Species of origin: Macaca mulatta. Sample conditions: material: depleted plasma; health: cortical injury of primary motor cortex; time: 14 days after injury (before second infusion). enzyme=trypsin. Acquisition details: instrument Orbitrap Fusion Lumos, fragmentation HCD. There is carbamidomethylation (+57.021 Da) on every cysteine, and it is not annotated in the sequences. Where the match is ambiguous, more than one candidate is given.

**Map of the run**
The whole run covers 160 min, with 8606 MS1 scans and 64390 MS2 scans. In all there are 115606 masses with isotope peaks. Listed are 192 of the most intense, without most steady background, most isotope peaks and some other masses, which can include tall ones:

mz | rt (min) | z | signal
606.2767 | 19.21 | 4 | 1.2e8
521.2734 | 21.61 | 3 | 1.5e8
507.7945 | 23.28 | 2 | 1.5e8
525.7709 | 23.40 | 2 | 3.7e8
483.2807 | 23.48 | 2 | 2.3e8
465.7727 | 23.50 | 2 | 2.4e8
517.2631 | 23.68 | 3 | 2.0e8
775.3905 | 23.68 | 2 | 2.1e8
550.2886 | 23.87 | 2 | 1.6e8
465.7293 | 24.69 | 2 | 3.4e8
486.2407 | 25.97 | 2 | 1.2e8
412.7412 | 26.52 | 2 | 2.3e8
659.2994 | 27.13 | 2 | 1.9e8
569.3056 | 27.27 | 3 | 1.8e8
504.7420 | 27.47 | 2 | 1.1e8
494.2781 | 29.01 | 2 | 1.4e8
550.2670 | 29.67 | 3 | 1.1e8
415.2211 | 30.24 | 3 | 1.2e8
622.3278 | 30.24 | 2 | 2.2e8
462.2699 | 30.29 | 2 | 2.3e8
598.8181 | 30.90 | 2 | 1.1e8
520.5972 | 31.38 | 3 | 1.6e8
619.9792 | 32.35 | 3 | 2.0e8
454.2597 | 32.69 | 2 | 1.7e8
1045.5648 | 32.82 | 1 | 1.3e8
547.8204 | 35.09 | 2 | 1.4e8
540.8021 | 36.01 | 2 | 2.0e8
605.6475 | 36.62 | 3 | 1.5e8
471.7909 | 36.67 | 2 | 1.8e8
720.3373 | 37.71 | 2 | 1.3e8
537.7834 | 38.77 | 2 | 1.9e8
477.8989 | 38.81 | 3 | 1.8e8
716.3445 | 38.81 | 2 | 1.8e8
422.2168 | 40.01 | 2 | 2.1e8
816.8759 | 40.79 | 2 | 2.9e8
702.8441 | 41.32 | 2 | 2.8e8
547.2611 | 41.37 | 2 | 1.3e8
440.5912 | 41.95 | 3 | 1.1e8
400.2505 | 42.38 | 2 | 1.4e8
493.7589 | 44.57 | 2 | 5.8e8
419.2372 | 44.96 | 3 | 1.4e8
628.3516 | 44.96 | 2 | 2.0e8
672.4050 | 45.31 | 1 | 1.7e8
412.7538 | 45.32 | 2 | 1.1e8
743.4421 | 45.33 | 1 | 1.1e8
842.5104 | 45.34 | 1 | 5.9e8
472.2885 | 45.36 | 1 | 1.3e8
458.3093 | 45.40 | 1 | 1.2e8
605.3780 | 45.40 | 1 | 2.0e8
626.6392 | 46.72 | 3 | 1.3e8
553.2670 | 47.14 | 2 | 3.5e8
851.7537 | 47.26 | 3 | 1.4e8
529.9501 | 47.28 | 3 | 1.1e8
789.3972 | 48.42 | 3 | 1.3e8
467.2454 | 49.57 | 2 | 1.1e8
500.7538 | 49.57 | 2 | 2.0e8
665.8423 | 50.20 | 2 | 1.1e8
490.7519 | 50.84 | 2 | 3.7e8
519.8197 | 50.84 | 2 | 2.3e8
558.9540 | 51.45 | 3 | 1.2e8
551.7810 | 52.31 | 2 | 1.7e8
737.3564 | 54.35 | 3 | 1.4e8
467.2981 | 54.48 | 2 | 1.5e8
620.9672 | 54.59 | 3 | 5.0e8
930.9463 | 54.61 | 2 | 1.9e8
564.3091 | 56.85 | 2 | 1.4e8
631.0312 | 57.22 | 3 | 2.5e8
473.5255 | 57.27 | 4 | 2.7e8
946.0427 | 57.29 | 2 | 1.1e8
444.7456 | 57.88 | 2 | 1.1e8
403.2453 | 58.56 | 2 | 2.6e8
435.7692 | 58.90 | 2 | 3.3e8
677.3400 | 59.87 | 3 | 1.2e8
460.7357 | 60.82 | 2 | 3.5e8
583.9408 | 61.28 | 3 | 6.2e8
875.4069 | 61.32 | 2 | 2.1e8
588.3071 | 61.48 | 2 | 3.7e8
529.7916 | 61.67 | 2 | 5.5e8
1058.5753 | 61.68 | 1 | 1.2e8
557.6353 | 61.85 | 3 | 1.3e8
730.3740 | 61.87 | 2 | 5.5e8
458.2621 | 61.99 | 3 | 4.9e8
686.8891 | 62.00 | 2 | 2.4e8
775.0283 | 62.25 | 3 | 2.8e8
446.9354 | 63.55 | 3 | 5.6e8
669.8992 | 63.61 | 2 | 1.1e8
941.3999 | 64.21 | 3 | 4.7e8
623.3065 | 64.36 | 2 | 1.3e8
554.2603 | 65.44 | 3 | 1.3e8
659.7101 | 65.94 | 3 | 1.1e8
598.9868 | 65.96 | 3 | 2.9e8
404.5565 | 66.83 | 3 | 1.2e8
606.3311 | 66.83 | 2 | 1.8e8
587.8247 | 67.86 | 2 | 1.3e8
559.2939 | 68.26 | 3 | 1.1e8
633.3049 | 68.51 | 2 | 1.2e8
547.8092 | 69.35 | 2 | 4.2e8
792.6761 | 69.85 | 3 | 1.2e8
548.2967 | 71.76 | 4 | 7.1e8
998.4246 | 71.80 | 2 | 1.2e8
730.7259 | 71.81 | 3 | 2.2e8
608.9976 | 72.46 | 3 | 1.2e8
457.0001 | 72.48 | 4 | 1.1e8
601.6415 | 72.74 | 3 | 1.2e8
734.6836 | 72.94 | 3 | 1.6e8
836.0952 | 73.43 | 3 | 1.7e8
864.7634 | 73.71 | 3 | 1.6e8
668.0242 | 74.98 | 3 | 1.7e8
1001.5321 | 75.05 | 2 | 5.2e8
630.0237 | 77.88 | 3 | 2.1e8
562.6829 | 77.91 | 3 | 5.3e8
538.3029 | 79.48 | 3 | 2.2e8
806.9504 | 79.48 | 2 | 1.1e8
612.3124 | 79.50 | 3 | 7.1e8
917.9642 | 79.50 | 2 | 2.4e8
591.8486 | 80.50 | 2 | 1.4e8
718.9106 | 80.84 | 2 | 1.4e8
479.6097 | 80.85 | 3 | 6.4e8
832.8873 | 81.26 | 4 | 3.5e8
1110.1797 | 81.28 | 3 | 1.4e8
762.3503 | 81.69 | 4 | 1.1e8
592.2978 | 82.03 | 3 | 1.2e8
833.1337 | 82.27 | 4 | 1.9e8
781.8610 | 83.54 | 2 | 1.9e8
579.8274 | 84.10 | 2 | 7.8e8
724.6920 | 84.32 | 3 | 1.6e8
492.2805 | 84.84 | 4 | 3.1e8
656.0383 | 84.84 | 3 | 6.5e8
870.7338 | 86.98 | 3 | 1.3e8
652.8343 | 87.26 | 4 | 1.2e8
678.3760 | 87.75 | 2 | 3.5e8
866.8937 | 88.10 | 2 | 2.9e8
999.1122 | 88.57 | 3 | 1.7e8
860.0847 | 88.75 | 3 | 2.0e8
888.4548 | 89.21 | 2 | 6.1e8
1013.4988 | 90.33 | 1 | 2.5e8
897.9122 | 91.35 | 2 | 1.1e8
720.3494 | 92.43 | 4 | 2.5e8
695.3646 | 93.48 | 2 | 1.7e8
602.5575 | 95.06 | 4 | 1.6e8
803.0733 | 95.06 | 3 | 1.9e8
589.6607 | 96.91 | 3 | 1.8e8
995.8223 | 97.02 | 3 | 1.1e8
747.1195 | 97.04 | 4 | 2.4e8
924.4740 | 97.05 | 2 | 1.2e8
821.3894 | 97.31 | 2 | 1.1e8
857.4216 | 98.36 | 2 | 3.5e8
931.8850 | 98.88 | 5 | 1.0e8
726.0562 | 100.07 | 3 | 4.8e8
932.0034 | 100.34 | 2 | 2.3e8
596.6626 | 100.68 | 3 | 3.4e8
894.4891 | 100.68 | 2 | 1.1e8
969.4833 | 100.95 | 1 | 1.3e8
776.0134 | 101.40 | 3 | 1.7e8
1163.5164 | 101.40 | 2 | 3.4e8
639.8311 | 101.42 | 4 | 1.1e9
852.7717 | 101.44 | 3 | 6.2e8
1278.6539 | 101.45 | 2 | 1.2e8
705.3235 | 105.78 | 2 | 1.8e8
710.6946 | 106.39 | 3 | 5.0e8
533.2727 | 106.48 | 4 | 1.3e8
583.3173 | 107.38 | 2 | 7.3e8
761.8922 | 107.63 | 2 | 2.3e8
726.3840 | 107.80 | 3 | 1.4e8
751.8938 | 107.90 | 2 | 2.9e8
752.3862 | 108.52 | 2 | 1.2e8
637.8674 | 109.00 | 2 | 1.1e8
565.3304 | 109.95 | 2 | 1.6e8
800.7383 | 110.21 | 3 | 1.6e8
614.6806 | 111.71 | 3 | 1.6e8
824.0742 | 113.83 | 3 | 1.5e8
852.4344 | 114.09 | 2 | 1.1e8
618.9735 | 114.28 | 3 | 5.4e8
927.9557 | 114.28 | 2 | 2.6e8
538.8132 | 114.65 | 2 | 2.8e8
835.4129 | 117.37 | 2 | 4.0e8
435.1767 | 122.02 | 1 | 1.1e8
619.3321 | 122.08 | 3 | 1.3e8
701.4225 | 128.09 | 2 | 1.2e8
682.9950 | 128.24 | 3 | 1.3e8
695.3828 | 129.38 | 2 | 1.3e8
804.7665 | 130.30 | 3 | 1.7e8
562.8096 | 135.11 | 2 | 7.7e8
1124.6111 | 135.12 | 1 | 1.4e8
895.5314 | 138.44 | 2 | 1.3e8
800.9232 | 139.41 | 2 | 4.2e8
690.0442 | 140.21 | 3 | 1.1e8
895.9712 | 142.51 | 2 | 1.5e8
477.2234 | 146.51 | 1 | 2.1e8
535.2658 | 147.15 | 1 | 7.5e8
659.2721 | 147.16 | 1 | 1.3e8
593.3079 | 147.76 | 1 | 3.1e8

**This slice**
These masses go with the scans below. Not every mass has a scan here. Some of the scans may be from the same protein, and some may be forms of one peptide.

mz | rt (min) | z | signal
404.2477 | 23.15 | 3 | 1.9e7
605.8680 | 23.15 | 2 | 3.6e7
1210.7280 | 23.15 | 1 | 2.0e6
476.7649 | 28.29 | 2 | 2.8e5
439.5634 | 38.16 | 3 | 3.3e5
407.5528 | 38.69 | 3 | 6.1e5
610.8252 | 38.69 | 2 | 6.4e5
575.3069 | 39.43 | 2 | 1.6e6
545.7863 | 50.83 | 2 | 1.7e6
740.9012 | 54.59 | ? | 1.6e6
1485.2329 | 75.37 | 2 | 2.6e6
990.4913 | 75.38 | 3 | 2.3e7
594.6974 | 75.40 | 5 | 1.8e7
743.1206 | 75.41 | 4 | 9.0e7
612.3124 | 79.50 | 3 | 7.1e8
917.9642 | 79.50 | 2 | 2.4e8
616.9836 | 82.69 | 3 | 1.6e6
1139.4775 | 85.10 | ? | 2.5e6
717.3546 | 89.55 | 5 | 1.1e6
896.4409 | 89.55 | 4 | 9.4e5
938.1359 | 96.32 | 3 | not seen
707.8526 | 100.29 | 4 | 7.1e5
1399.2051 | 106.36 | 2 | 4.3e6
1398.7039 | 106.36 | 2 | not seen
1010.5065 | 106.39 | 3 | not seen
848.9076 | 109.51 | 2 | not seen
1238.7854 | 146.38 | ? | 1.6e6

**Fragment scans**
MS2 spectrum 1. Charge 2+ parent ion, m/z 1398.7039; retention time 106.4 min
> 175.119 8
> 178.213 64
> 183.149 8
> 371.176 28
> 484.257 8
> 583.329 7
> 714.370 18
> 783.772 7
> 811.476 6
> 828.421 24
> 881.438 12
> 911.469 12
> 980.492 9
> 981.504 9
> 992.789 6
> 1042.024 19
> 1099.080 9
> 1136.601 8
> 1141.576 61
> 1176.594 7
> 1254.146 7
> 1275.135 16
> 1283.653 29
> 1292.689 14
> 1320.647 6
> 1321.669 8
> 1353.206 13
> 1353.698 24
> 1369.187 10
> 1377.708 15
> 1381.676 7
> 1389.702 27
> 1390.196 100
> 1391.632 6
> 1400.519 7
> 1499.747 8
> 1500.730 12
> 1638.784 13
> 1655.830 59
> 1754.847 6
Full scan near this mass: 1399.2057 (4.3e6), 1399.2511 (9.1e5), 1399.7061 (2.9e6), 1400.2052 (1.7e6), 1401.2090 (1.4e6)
Match: VMPICLPSKDYAEVGRVGYVSGWGR, high
Peaks accounted for:
- y(1), 175.119
- internal PIC, 371.176
- internal PICL, 484.257
- b(6), 714.370
- y(15)++, 828.421
- y(9), 980.492
- y(19)++, 1042.024
- y(10), 1136.601
- b(10), 1141.576
- y(11)-NH3, 1176.594
- y(23)-NH3++, 1275.135
- y(23)++, 1283.653
- y(12), 1292.689
- precursor-H2O++, 1389.702
- precursor-NH3++, 1390.196
- y(15), 1655.830

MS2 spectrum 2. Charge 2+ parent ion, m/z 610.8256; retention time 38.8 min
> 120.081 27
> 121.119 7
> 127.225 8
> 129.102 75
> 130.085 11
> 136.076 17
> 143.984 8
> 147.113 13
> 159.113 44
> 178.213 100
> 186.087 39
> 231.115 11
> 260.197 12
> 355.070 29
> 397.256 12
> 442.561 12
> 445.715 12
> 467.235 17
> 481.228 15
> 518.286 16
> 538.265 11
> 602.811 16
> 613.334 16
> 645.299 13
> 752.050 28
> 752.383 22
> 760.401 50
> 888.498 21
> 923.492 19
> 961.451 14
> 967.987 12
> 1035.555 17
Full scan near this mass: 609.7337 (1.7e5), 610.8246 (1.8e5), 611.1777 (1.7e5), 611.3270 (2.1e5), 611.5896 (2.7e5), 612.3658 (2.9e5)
Match: ANFKFTDHLK, very high
Peaks accounted for:
- F immonium, 120.081
- y(1)-H2O, 129.102
- y(1)-NH3, 130.085
- y(1), 147.113
- b(2), 186.087
- y(2), 260.197
- y(3), 397.256
- b(8)++, 481.228
- y(8)++, 518.286
- y(5), 613.334
- y(6), 760.401
- y(7), 888.498
- b(8), 961.451
- y(8), 1035.555

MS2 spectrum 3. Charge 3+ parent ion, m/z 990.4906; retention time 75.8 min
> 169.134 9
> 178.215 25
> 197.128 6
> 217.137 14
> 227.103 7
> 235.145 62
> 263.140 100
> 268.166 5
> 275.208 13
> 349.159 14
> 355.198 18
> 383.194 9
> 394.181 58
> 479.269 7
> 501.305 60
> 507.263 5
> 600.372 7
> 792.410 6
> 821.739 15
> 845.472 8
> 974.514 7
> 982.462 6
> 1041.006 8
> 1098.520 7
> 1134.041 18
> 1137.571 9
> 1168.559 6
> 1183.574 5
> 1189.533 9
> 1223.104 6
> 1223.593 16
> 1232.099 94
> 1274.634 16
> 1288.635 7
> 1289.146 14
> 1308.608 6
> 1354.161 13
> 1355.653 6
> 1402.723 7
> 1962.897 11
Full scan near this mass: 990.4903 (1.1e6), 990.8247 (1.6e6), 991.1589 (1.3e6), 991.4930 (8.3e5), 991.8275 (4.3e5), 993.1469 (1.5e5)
Match: YVMLPVADQYNCIKHYEGSTVPEKK, very high
Peaks accounted for:
- internal PV-CO, 169.134
- internal PV, 197.128
- internal PE, 227.103
- a(2), 235.145
- b(2), 263.140
- internal PVA, 268.166
- y(2), 275.208
- internal PEK, 355.198
- internal PVAD, 383.194
- b(3), 394.181
- a(4), 479.269
- y(4), 501.305
- b(4), 507.263
- y(5), 600.372
- y(8), 845.472
- y(9), 974.514
- y(17)++, 1041.006
- y(18)++, 1098.520
- y(19)++, 1134.041
- y(10), 1137.571
- y(20)++, 1183.574
- y(21)-H2O++, 1223.104
- y(21)-NH3++, 1223.593
- y(21)++, 1232.099
- y(11), 1274.634
- y(22)++, 1288.635
- y(22)++ isotope, 1289.146
- y(23)++, 1354.161
- y(12), 1402.723

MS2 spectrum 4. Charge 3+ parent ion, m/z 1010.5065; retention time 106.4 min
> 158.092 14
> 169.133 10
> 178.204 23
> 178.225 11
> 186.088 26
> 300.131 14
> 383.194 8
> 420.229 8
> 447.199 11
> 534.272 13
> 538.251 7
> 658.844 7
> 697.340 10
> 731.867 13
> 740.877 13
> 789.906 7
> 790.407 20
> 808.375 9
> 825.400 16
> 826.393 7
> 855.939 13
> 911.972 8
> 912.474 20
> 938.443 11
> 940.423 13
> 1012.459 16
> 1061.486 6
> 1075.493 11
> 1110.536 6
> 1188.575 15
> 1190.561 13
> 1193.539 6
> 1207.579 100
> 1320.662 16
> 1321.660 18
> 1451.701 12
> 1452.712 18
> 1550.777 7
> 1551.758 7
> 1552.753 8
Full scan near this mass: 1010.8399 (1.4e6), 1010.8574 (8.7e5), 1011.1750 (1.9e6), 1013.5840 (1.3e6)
Match: NANFKFTDHLKYVMLPVADQYNCIK, very high
Peaks accounted for:
- a(2), 158.092
- b(2), 186.088
- b(3), 300.131
- internal PVAD, 383.194
- y(3), 420.229
- b(4), 447.199
- y(4), 534.272
- b(9)++, 538.251
- b(11)++, 658.844
- y(5), 697.340
- b(12)-NH3++, 731.867
- b(13)++, 789.906
- y(6)-NH3, 808.375
- y(6), 825.400
- b(15)++, 911.972
- y(15)-H2O++, 912.474
- b(8), 938.443
- y(7), 940.423
- b(9), 1075.493
- y(9), 1110.536
- b(10), 1188.575
- y(10)-NH3, 1190.561
- y(10), 1207.579
- y(11), 1320.662
- y(11) isotope, 1321.660
- y(12), 1451.701
- y(12) isotope, 1452.712
- y(13), 1550.777

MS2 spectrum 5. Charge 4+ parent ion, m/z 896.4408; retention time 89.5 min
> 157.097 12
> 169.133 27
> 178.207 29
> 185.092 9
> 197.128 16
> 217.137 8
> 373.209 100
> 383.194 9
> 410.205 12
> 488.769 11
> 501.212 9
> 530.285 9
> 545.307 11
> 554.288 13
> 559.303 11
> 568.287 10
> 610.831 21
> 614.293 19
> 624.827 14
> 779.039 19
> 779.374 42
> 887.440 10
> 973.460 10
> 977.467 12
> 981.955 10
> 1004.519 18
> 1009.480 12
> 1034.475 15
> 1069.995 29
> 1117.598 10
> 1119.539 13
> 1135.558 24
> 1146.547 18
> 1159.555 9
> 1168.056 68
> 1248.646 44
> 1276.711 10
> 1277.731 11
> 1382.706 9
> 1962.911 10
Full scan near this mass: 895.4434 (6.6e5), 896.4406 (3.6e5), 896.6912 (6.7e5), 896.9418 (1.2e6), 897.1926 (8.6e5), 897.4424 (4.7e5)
Match: FTDHLKYVMLPVADQYNCIKHYEGSTVPEK, high
Peaks accounted for:
- internal PV-CO, 169.133
- internal PV, 197.128
- y(3), 373.209
- internal PVAD, 383.194
- b(4), 501.212
- b(9)++, 568.287
- b(5), 614.293
- b(10)++, 624.827
- y(20)+++, 779.039
- y(20)+++ isotope, 779.374
- b(7)-H2O, 887.440
- b(8), 1004.519
- y(9), 1009.480
- y(17)++, 1034.475
- y(18)++, 1069.995
- y(19)++, 1119.539
- b(9), 1135.558
- y(10), 1146.547
- y(20)-NH3++, 1159.555
- y(20)++, 1168.056
- b(10), 1248.646

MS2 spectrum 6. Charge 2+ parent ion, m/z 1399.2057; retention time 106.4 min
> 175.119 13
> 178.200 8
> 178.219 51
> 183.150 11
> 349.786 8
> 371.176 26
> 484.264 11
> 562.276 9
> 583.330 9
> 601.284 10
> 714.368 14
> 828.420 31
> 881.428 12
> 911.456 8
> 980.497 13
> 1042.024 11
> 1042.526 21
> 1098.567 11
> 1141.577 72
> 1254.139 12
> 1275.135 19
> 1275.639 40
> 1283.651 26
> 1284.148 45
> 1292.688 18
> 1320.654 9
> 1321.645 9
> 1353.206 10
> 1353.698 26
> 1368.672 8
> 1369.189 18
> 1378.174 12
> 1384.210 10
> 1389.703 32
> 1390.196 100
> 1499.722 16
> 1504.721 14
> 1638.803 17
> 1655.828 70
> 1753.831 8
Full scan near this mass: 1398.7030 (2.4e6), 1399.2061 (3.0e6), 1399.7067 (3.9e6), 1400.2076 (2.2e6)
Match: VMPICLPSKDYAEVGRVGYVSGWGR as its M+1 isotope, high
Peaks accounted for:
- y(1), 175.119
- internal PIC, 371.176
- internal PICL, 484.264
- y(5), 562.276
- b(5), 601.284
- b(6), 714.368
- y(15)++, 828.420
- y(8), 881.428
- y(9), 980.497
- y(19)++, 1042.024
- y(19)++ isotope, 1042.526
- y(20)++, 1098.567
- b(10), 1141.577
- y(23)-NH3++, 1275.135
- y(23)-NH3++ isotope, 1275.639
- y(23)++, 1283.651
- y(23)++ isotope, 1284.148
- y(12), 1292.688
- precursor-H2O++, 1389.703
- precursor-NH3++, 1390.196
- b(13), 1504.721
- y(15)-NH3, 1638.803
- y(15), 1655.828
- y(16)-NH3, 1753.831

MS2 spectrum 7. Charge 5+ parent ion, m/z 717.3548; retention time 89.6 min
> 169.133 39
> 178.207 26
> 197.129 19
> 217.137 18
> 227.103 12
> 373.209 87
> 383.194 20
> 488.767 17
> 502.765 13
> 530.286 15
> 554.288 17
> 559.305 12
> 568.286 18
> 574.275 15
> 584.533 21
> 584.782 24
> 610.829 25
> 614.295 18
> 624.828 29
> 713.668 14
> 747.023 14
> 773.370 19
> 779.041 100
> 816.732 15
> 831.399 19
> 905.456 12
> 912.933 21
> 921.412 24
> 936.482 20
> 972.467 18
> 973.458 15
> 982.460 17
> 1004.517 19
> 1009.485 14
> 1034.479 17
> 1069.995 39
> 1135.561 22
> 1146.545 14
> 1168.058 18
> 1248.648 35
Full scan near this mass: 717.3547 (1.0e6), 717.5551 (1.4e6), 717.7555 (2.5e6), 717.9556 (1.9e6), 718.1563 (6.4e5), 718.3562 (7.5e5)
The same neutral mass as scan 5, in a different charge state and at about the same time. The peaks in common include that scan's b(10)++, y(3), y(9), y(10), y(17)++, y(18)++, y(20)++ and y(20)+++.
Match: FTDHLKYVMLPVADQYNCIKHYEGSTVPEK, high
Peaks accounted for:
- internal PV-CO, 169.133
- internal PV, 197.129
- internal PE, 227.103
- y(3), 373.209
- internal PVAD, 383.194
- b(8)++, 502.765
- b(9)++, 568.286
- b(5), 614.295
- b(10)++, 624.828
- y(18)+++, 713.668
- y(20)+++, 779.041
- y(21)+++, 816.732
- y(14)++, 831.399
- b(7), 905.456
- y(15)++, 912.933
- b(8), 1004.517
- y(9), 1009.485
- y(17)++, 1034.479
- y(18)++, 1069.995
- b(9), 1135.561
- y(10), 1146.545
- y(20)++, 1168.058
- b(10), 1248.648

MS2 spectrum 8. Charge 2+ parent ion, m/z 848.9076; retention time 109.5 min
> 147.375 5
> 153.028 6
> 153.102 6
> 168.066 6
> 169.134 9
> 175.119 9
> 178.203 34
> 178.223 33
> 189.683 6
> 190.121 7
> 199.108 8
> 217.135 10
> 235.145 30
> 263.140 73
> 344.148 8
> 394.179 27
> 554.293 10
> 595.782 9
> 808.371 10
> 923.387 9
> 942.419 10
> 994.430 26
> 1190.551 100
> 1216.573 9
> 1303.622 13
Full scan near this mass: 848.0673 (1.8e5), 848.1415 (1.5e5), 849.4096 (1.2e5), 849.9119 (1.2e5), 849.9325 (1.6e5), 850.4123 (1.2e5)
Match: YVMLPVADQYN(-17.03)CIK, very low; else YVMLPVADQ(-17.03)YNCIK, very low
Too few site-determining ions to place the modification firmly.
Peaks accounted for under the best match:
- a(2), 235.145
- b(2), 263.140
- b(3), 394.179
- y(10)++, 595.782
- y(6), 808.371
- y(7), 923.387
- y(8), 994.430
- y(10), 1190.551
- y(11), 1303.622

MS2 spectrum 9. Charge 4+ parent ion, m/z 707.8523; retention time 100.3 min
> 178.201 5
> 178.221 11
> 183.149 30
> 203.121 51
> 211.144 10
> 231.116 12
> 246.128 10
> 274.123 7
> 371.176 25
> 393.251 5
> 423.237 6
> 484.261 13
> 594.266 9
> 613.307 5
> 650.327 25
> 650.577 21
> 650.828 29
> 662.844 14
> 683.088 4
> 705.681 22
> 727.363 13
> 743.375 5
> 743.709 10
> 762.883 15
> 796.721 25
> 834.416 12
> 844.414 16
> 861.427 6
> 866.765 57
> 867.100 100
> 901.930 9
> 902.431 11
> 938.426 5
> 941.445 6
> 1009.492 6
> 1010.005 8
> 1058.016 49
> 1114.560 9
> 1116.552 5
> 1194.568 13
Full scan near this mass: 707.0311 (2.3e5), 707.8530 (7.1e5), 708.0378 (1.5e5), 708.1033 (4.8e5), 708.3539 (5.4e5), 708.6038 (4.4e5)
Match: VMPICLPSKDYAEVGRVGYVSGW(+31.99)GR, moderate
Peaks accounted for:
- internal PI-CO, 183.149
- a(2), 203.121
- internal PI, 211.144
- b(2), 231.116
- internal IC-CO, 246.128
- internal IC, 274.123
- internal PIC, 371.176
- internal PICL, 484.261
- y(5), 594.266
- y(11)++, 613.307
- y(23)++++, 650.327
- y(23)++++ isotope, 650.577
- y(23)++++ 2nd isotope, 650.828
- y(12)++, 662.844
- y(24)++++, 683.088
- y(19)+++, 705.681
- y(13)++, 727.363
- y(20)+++, 743.375
- y(20)+++ isotope, 743.709
- y(14)++, 762.883
- y(21)+++, 796.721
- y(22)+++, 834.416
- y(15)++, 844.414
- y(23)+++, 866.765
- y(23)+++ isotope, 867.100
- y(16)++, 901.930
- y(16)++ isotope, 902.431
- y(18)++, 1009.492
- y(19)++, 1058.016
- y(20)++, 1114.560
- y(21)++, 1194.568

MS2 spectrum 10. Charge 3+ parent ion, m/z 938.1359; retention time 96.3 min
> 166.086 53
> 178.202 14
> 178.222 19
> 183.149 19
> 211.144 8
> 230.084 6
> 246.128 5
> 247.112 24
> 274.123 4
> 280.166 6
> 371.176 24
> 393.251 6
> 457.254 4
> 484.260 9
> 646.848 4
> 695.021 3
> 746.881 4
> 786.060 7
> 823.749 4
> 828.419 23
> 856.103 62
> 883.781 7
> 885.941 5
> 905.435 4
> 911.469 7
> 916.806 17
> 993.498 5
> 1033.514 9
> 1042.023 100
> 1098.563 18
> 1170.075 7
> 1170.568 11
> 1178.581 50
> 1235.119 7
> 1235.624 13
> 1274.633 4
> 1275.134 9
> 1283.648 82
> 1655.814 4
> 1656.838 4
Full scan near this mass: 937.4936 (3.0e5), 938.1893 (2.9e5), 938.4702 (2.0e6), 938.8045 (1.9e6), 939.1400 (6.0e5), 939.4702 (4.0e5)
Relative to scan 1, this peptide measures about 15.99 Da heavier. Shared peaks include scan 1's y(15)++, y(19)++ and y(23)++.
Match: VM(+15.99)PICLPSKDYAEVGRVGYVSGWGR, high
Peaks accounted for:
- internal PI-CO, 183.149
- internal PI, 211.144
- internal IC-CO, 246.128
- b(2), 247.112
- internal IC, 274.123
- b(3)-CH4SO, 280.166
- internal PIC, 371.176
- b(4)-CH4SO, 393.251
- b(4), 457.254
- internal PICL, 484.260
- y(12)++, 646.848
- y(14)++, 746.881
- y(22)+++, 823.749
- y(15)++, 828.419
- y(23)+++, 856.103
- y(16)++, 885.941
- precursor-CH4SO+++, 916.806
- y(18)++, 993.498
- y(19)-NH3++, 1033.514
- y(19)++, 1042.023
- y(20)++, 1098.563
- y(21)-NH3++, 1170.075
- y(21)-NH3++ isotope, 1170.568
- y(21)++, 1178.581
- y(22)++, 1235.119
- y(22)++ isotope, 1235.624
- y(23)-H2O++, 1274.633
- y(23)-NH3++, 1275.134
- y(23)++, 1283.648

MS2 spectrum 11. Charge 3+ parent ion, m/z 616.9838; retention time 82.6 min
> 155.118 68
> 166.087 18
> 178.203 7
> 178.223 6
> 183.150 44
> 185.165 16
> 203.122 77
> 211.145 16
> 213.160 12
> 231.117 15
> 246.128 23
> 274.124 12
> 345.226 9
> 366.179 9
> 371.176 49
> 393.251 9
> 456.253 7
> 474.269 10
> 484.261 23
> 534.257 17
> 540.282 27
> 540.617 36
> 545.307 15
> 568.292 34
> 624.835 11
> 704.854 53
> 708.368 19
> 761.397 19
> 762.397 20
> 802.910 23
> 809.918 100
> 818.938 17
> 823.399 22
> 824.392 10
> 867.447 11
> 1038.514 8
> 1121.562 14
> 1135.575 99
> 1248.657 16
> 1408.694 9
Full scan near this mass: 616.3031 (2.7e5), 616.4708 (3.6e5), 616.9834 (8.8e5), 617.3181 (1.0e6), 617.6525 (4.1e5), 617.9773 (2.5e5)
Compared with scan 1, this peptide measures about 947.46 Da lighter. Moved by the same mass, divided by the ion's charge: scan 1's y(12) to 345.226 (y(3) here), y(15) to 708.368 (y(6) here), y(19)++ to 568.292 (y(10)++ here), y(23)++ to 809.918 (y(14)++ here).
Match: VMPICLPSKDYAEVGR(+14.02), moderate; else VMPICLPSKDYAE(+14.02)VGR, very low
Too few site-determining ions to place the modification firmly.
Peaks accounted for under the best match:
- internal PI-CO, 183.150
- a(2), 203.122
- internal PI, 211.145
- b(2), 231.117
- internal IC-CO, 246.128
- internal IC, 274.124
- y(3), 345.226
- internal PIC, 371.176
- y(4)-H2O, 456.253
- y(4), 474.269
- internal PICL, 484.261
- y(14)+++, 540.282
- y(14)+++ isotope, 540.617
- y(5), 545.307
- y(10)++, 568.292
- y(11)++, 624.835
- y(12)++, 704.854
- y(6), 708.368
- y(13)++, 761.397
- y(14)++, 809.918
- y(7), 823.399
- y(9), 1038.514
- y(10), 1135.575
- y(11), 1248.657
- y(12), 1408.694

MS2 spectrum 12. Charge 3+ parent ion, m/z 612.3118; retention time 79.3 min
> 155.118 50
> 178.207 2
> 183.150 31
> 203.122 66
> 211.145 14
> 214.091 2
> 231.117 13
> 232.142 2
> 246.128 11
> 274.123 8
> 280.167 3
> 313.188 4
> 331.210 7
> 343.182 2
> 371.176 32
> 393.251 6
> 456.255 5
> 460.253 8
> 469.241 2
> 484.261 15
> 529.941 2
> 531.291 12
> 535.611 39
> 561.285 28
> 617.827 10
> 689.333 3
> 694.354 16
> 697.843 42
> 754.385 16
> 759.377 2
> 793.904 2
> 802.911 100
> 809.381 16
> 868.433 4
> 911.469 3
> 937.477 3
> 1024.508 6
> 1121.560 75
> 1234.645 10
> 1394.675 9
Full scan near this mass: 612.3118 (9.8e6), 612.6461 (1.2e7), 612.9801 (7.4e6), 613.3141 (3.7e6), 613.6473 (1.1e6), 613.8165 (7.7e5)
Against scan 1, this peptide measures about 961.48 Da lighter. Moved by the same mass, divided by the ion's charge: scan 1's y(12) to 331.210 (y(3) here), y(15) to 694.354 (y(6) here), y(19)++ to 561.285 (y(10)++ here), y(23)++ to 802.911 (y(14)++ here).
Match: VMPICLPSKDYAEVGR, very high
Peaks accounted for:
- internal PI-CO, 183.150
- a(2), 203.122
- internal PI, 211.145
- b(2), 231.117
- y(2), 232.142
- internal IC-CO, 246.128
- internal IC, 274.123
- internal PSK, 313.188
- y(3), 331.210
- internal PIC, 371.176
- y(4), 460.253
- y(8)++, 469.241
- internal PICL, 484.261
- y(5), 531.291
- y(14)+++, 535.611
- y(10)++, 561.285
- y(11)++, 617.827
- y(12)-NH3++, 689.333
- y(6), 694.354
- y(12)++, 697.843
- y(13)++, 754.385
- y(14)-H2O++, 793.904
- y(14)++, 802.911
- y(7), 809.381
- y(15)++, 868.433
- y(8), 937.477
- y(9), 1024.508
- y(10), 1121.560
- y(11), 1234.645
- y(12), 1394.675

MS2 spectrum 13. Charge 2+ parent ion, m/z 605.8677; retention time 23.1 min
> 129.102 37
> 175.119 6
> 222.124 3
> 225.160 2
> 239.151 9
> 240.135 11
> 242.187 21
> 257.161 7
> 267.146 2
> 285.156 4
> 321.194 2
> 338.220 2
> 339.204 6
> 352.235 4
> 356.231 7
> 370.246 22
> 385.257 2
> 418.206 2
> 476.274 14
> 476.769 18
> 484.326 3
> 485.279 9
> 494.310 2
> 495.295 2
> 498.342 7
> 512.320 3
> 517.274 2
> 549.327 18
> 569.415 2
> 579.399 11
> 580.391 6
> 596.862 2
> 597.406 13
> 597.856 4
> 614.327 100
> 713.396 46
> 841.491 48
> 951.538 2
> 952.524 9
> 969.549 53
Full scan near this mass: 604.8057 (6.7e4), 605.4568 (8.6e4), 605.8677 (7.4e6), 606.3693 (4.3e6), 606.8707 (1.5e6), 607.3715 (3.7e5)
Match: LKQKVPVNER, very high
Peaks accounted for:
- y(1), 175.119
- b(2)-NH3, 225.160
- b(2), 242.187
- internal KQ, 257.161
- b(3)-H2O, 352.235
- internal QKV, 356.231
- b(3), 370.246
- internal KQK, 385.257
- y(3), 418.206
- y(8)-H2O++, 476.274
- y(8)-NH3++, 476.769
- internal KQKV, 484.326
- y(8)++, 485.279
- b(4), 498.342
- y(4), 517.274
- y(9)++, 549.327
- a(5), 569.415
- b(5)-H2O, 579.399
- precursor-H2O++, 596.862
- b(5), 597.406
- y(5), 614.327
- y(6), 713.396
- y(7), 841.491
- y(8)-H2O, 951.538
- y(8)-NH3, 952.524
- y(8), 969.549

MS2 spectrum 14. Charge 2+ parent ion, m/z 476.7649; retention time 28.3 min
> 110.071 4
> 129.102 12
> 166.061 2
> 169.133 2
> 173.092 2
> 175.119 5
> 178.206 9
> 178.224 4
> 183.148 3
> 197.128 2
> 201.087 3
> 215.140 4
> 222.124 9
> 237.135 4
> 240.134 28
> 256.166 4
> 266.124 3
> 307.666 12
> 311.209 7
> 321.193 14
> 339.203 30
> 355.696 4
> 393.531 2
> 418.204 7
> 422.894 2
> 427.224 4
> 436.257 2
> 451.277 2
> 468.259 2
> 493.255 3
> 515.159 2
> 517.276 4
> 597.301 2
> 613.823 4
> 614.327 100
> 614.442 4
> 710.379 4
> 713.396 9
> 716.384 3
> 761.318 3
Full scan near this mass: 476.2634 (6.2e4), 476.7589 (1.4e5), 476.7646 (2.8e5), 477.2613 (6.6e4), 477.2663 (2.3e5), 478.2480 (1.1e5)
Against scan 13, the neutral mass is about 258.21 Da lighter. The peaks in common include scan 13's y(1), y(3), y(4), y(5) and y(6). Moved by the same mass: that scan's b(4) to 240.134 (b(2) here), b(5) to 339.203 (b(3) here).
Match: (-17.03)-QKVPVNER, very high
Peaks accounted for:
- internal VP-CO, 169.133
- y(1), 175.119
- internal VP, 197.128
- b(2)-H2O, 222.124
- b(2), 240.134
- y(5)++, 307.666
- a(3), 311.209
- b(3)-H2O, 321.193
- b(3), 339.203
- y(3), 418.204
- b(4), 436.257
- y(4), 517.276
- y(5)-NH3, 597.301
- y(5), 614.327
- y(6), 713.396

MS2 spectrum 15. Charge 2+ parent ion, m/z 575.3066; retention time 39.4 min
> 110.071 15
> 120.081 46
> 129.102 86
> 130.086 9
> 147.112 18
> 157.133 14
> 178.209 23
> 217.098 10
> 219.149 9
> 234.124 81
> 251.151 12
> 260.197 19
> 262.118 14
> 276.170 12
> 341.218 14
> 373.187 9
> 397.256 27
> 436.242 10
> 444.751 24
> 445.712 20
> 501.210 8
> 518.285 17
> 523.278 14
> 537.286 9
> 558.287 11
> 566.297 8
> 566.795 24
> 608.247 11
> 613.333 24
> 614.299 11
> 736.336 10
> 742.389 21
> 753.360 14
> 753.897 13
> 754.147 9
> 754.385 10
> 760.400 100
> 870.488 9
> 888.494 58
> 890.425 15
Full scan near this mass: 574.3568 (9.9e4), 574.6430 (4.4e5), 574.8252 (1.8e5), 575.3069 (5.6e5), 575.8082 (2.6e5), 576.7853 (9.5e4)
Compared with scan 2, this peptide measures about 71.04 Da lighter. Shared peaks include scan 2's y(1), y(2), y(3), y(5), y(6), y(7) and y(8)++. Shifted by that mass, divided by the ion's charge: scan 2's b(8) to 890.425 (b(7) here), b(8)++ to 445.712 (b(7)++ here).
Match: NFKFTDHLK, very high
Peaks accounted for:
- H immonium, 110.071
- F immonium, 120.081
- y(1)-H2O, 129.102
- y(1)-NH3, 130.086
- y(1), 147.112
- a(2), 234.124
- internal HL, 251.151
- y(2), 260.197
- b(2), 262.118
- internal FK, 276.170
- b(3)-NH3, 373.187
- y(3), 397.256
- y(7)-NH3++, 436.242
- y(7)++, 444.751
- b(7)++, 445.712
- internal FTDH, 501.210
- y(8)++, 518.285
- b(4), 537.286
- precursor-H2O++, 566.297
- precursor-NH3++, 566.795
- y(5), 613.333
- b(6)-NH3, 736.336
- y(6)-H2O, 742.389
- b(6), 753.360
- y(6), 760.400
- y(7)-H2O, 870.488
- y(7), 888.494
- b(7), 890.425

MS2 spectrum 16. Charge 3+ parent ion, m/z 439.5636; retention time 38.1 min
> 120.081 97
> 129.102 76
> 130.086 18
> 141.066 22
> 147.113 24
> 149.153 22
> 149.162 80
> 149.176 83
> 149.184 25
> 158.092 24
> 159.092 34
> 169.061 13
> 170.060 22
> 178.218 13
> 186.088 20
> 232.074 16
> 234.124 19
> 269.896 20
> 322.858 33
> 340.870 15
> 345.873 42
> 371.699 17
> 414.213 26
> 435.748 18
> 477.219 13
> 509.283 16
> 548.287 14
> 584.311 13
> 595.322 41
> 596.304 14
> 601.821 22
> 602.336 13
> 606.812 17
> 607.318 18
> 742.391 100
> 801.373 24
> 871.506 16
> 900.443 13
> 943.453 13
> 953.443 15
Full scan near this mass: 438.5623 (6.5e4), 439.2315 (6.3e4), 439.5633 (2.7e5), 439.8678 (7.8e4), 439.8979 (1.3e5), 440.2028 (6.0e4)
Match: NANFKFT(-18.01)DHLK, low; else NANFKFTD(-18.01)HLK, low
Too few site-determining ions to place the modification firmly.
Peaks accounted for under the best match:
- F immonium, 120.081
- y(1)-H2O, 129.102
- y(1)-NH3, 130.086
- y(1), 147.113
- a(2), 158.092
- b(2)-NH3, 169.061
- b(2), 186.088
- y(6)++, 371.699
- y(7)++, 435.748
- y(8)++, 509.283
- y(5), 595.322
- y(10)++, 601.821
- y(6), 742.391

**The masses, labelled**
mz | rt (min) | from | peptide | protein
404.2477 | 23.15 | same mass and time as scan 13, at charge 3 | LKQKVPVNER | DHODH
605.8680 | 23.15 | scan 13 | LKQKVPVNER | DHODH
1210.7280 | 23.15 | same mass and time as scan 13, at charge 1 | LKQKVPVNER | DHODH
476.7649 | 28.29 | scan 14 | (-17.03)-QKVPVNER | DHODH
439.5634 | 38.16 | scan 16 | NANFKFT(-18.01)DHLK (site uncertain) | DHODH
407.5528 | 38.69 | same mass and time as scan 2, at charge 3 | ANFKFTDHLK | DHODH
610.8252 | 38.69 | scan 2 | ANFKFTDHLK | DHODH
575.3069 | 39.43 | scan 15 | NFKFTDHLK | DHODH
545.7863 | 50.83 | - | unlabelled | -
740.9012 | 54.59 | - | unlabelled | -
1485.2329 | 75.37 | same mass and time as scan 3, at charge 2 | YVMLPVADQYNCIKHYEGSTVPEKK | DHODH
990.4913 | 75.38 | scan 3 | YVMLPVADQYNCIKHYEGSTVPEKK | DHODH
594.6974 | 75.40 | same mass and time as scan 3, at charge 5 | YVMLPVADQYNCIKHYEGSTVPEKK | DHODH
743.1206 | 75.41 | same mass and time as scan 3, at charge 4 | YVMLPVADQYNCIKHYEGSTVPEKK | DHODH
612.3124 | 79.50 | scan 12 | VMPICLPSKDYAEVGR | DHODH
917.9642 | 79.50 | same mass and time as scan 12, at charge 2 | VMPICLPSKDYAEVGR | DHODH
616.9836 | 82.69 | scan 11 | VMPICLPSKDYAEVGR(+14.02) (site uncertain) | DHODH
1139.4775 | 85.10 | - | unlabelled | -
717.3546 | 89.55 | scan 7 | FTDHLKYVMLPVADQYNCIKHYEGSTVPEK | DHODH
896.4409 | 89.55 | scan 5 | FTDHLKYVMLPVADQYNCIKHYEGSTVPEK | DHODH
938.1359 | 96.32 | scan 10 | VM(+15.99)PICLPSKDYAEVGRVGYVSGWGR | DHODH
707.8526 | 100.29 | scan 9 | VMPICLPSKDYAEVGRVGYVSGW(+31.99)GR (uncertain) | DHODH, if the peptide is right
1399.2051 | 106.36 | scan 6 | VMPICLPSKDYAEVGRVGYVSGWGR as its M+1 isotope | DHODH
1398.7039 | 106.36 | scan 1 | VMPICLPSKDYAEVGRVGYVSGWGR | DHODH
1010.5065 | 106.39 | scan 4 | NANFKFTDHLKYVMLPVADQYNCIK | DHODH
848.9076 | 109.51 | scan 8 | YVMLPVADQYN(-17.03)CIK (only a guess) | DHODH, if the peptide is right
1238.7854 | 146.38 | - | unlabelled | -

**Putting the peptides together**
- Scans 1, 2, 3, 4, 5, 6, 7, 10, 11, 12, 13, 14, 15 and 16: 10 peptides of Haptoglobin (DHODH, F6Z0R5). These scans cover residues 194-264 of its 348 residues. Scans 8 and 9 may belong here too.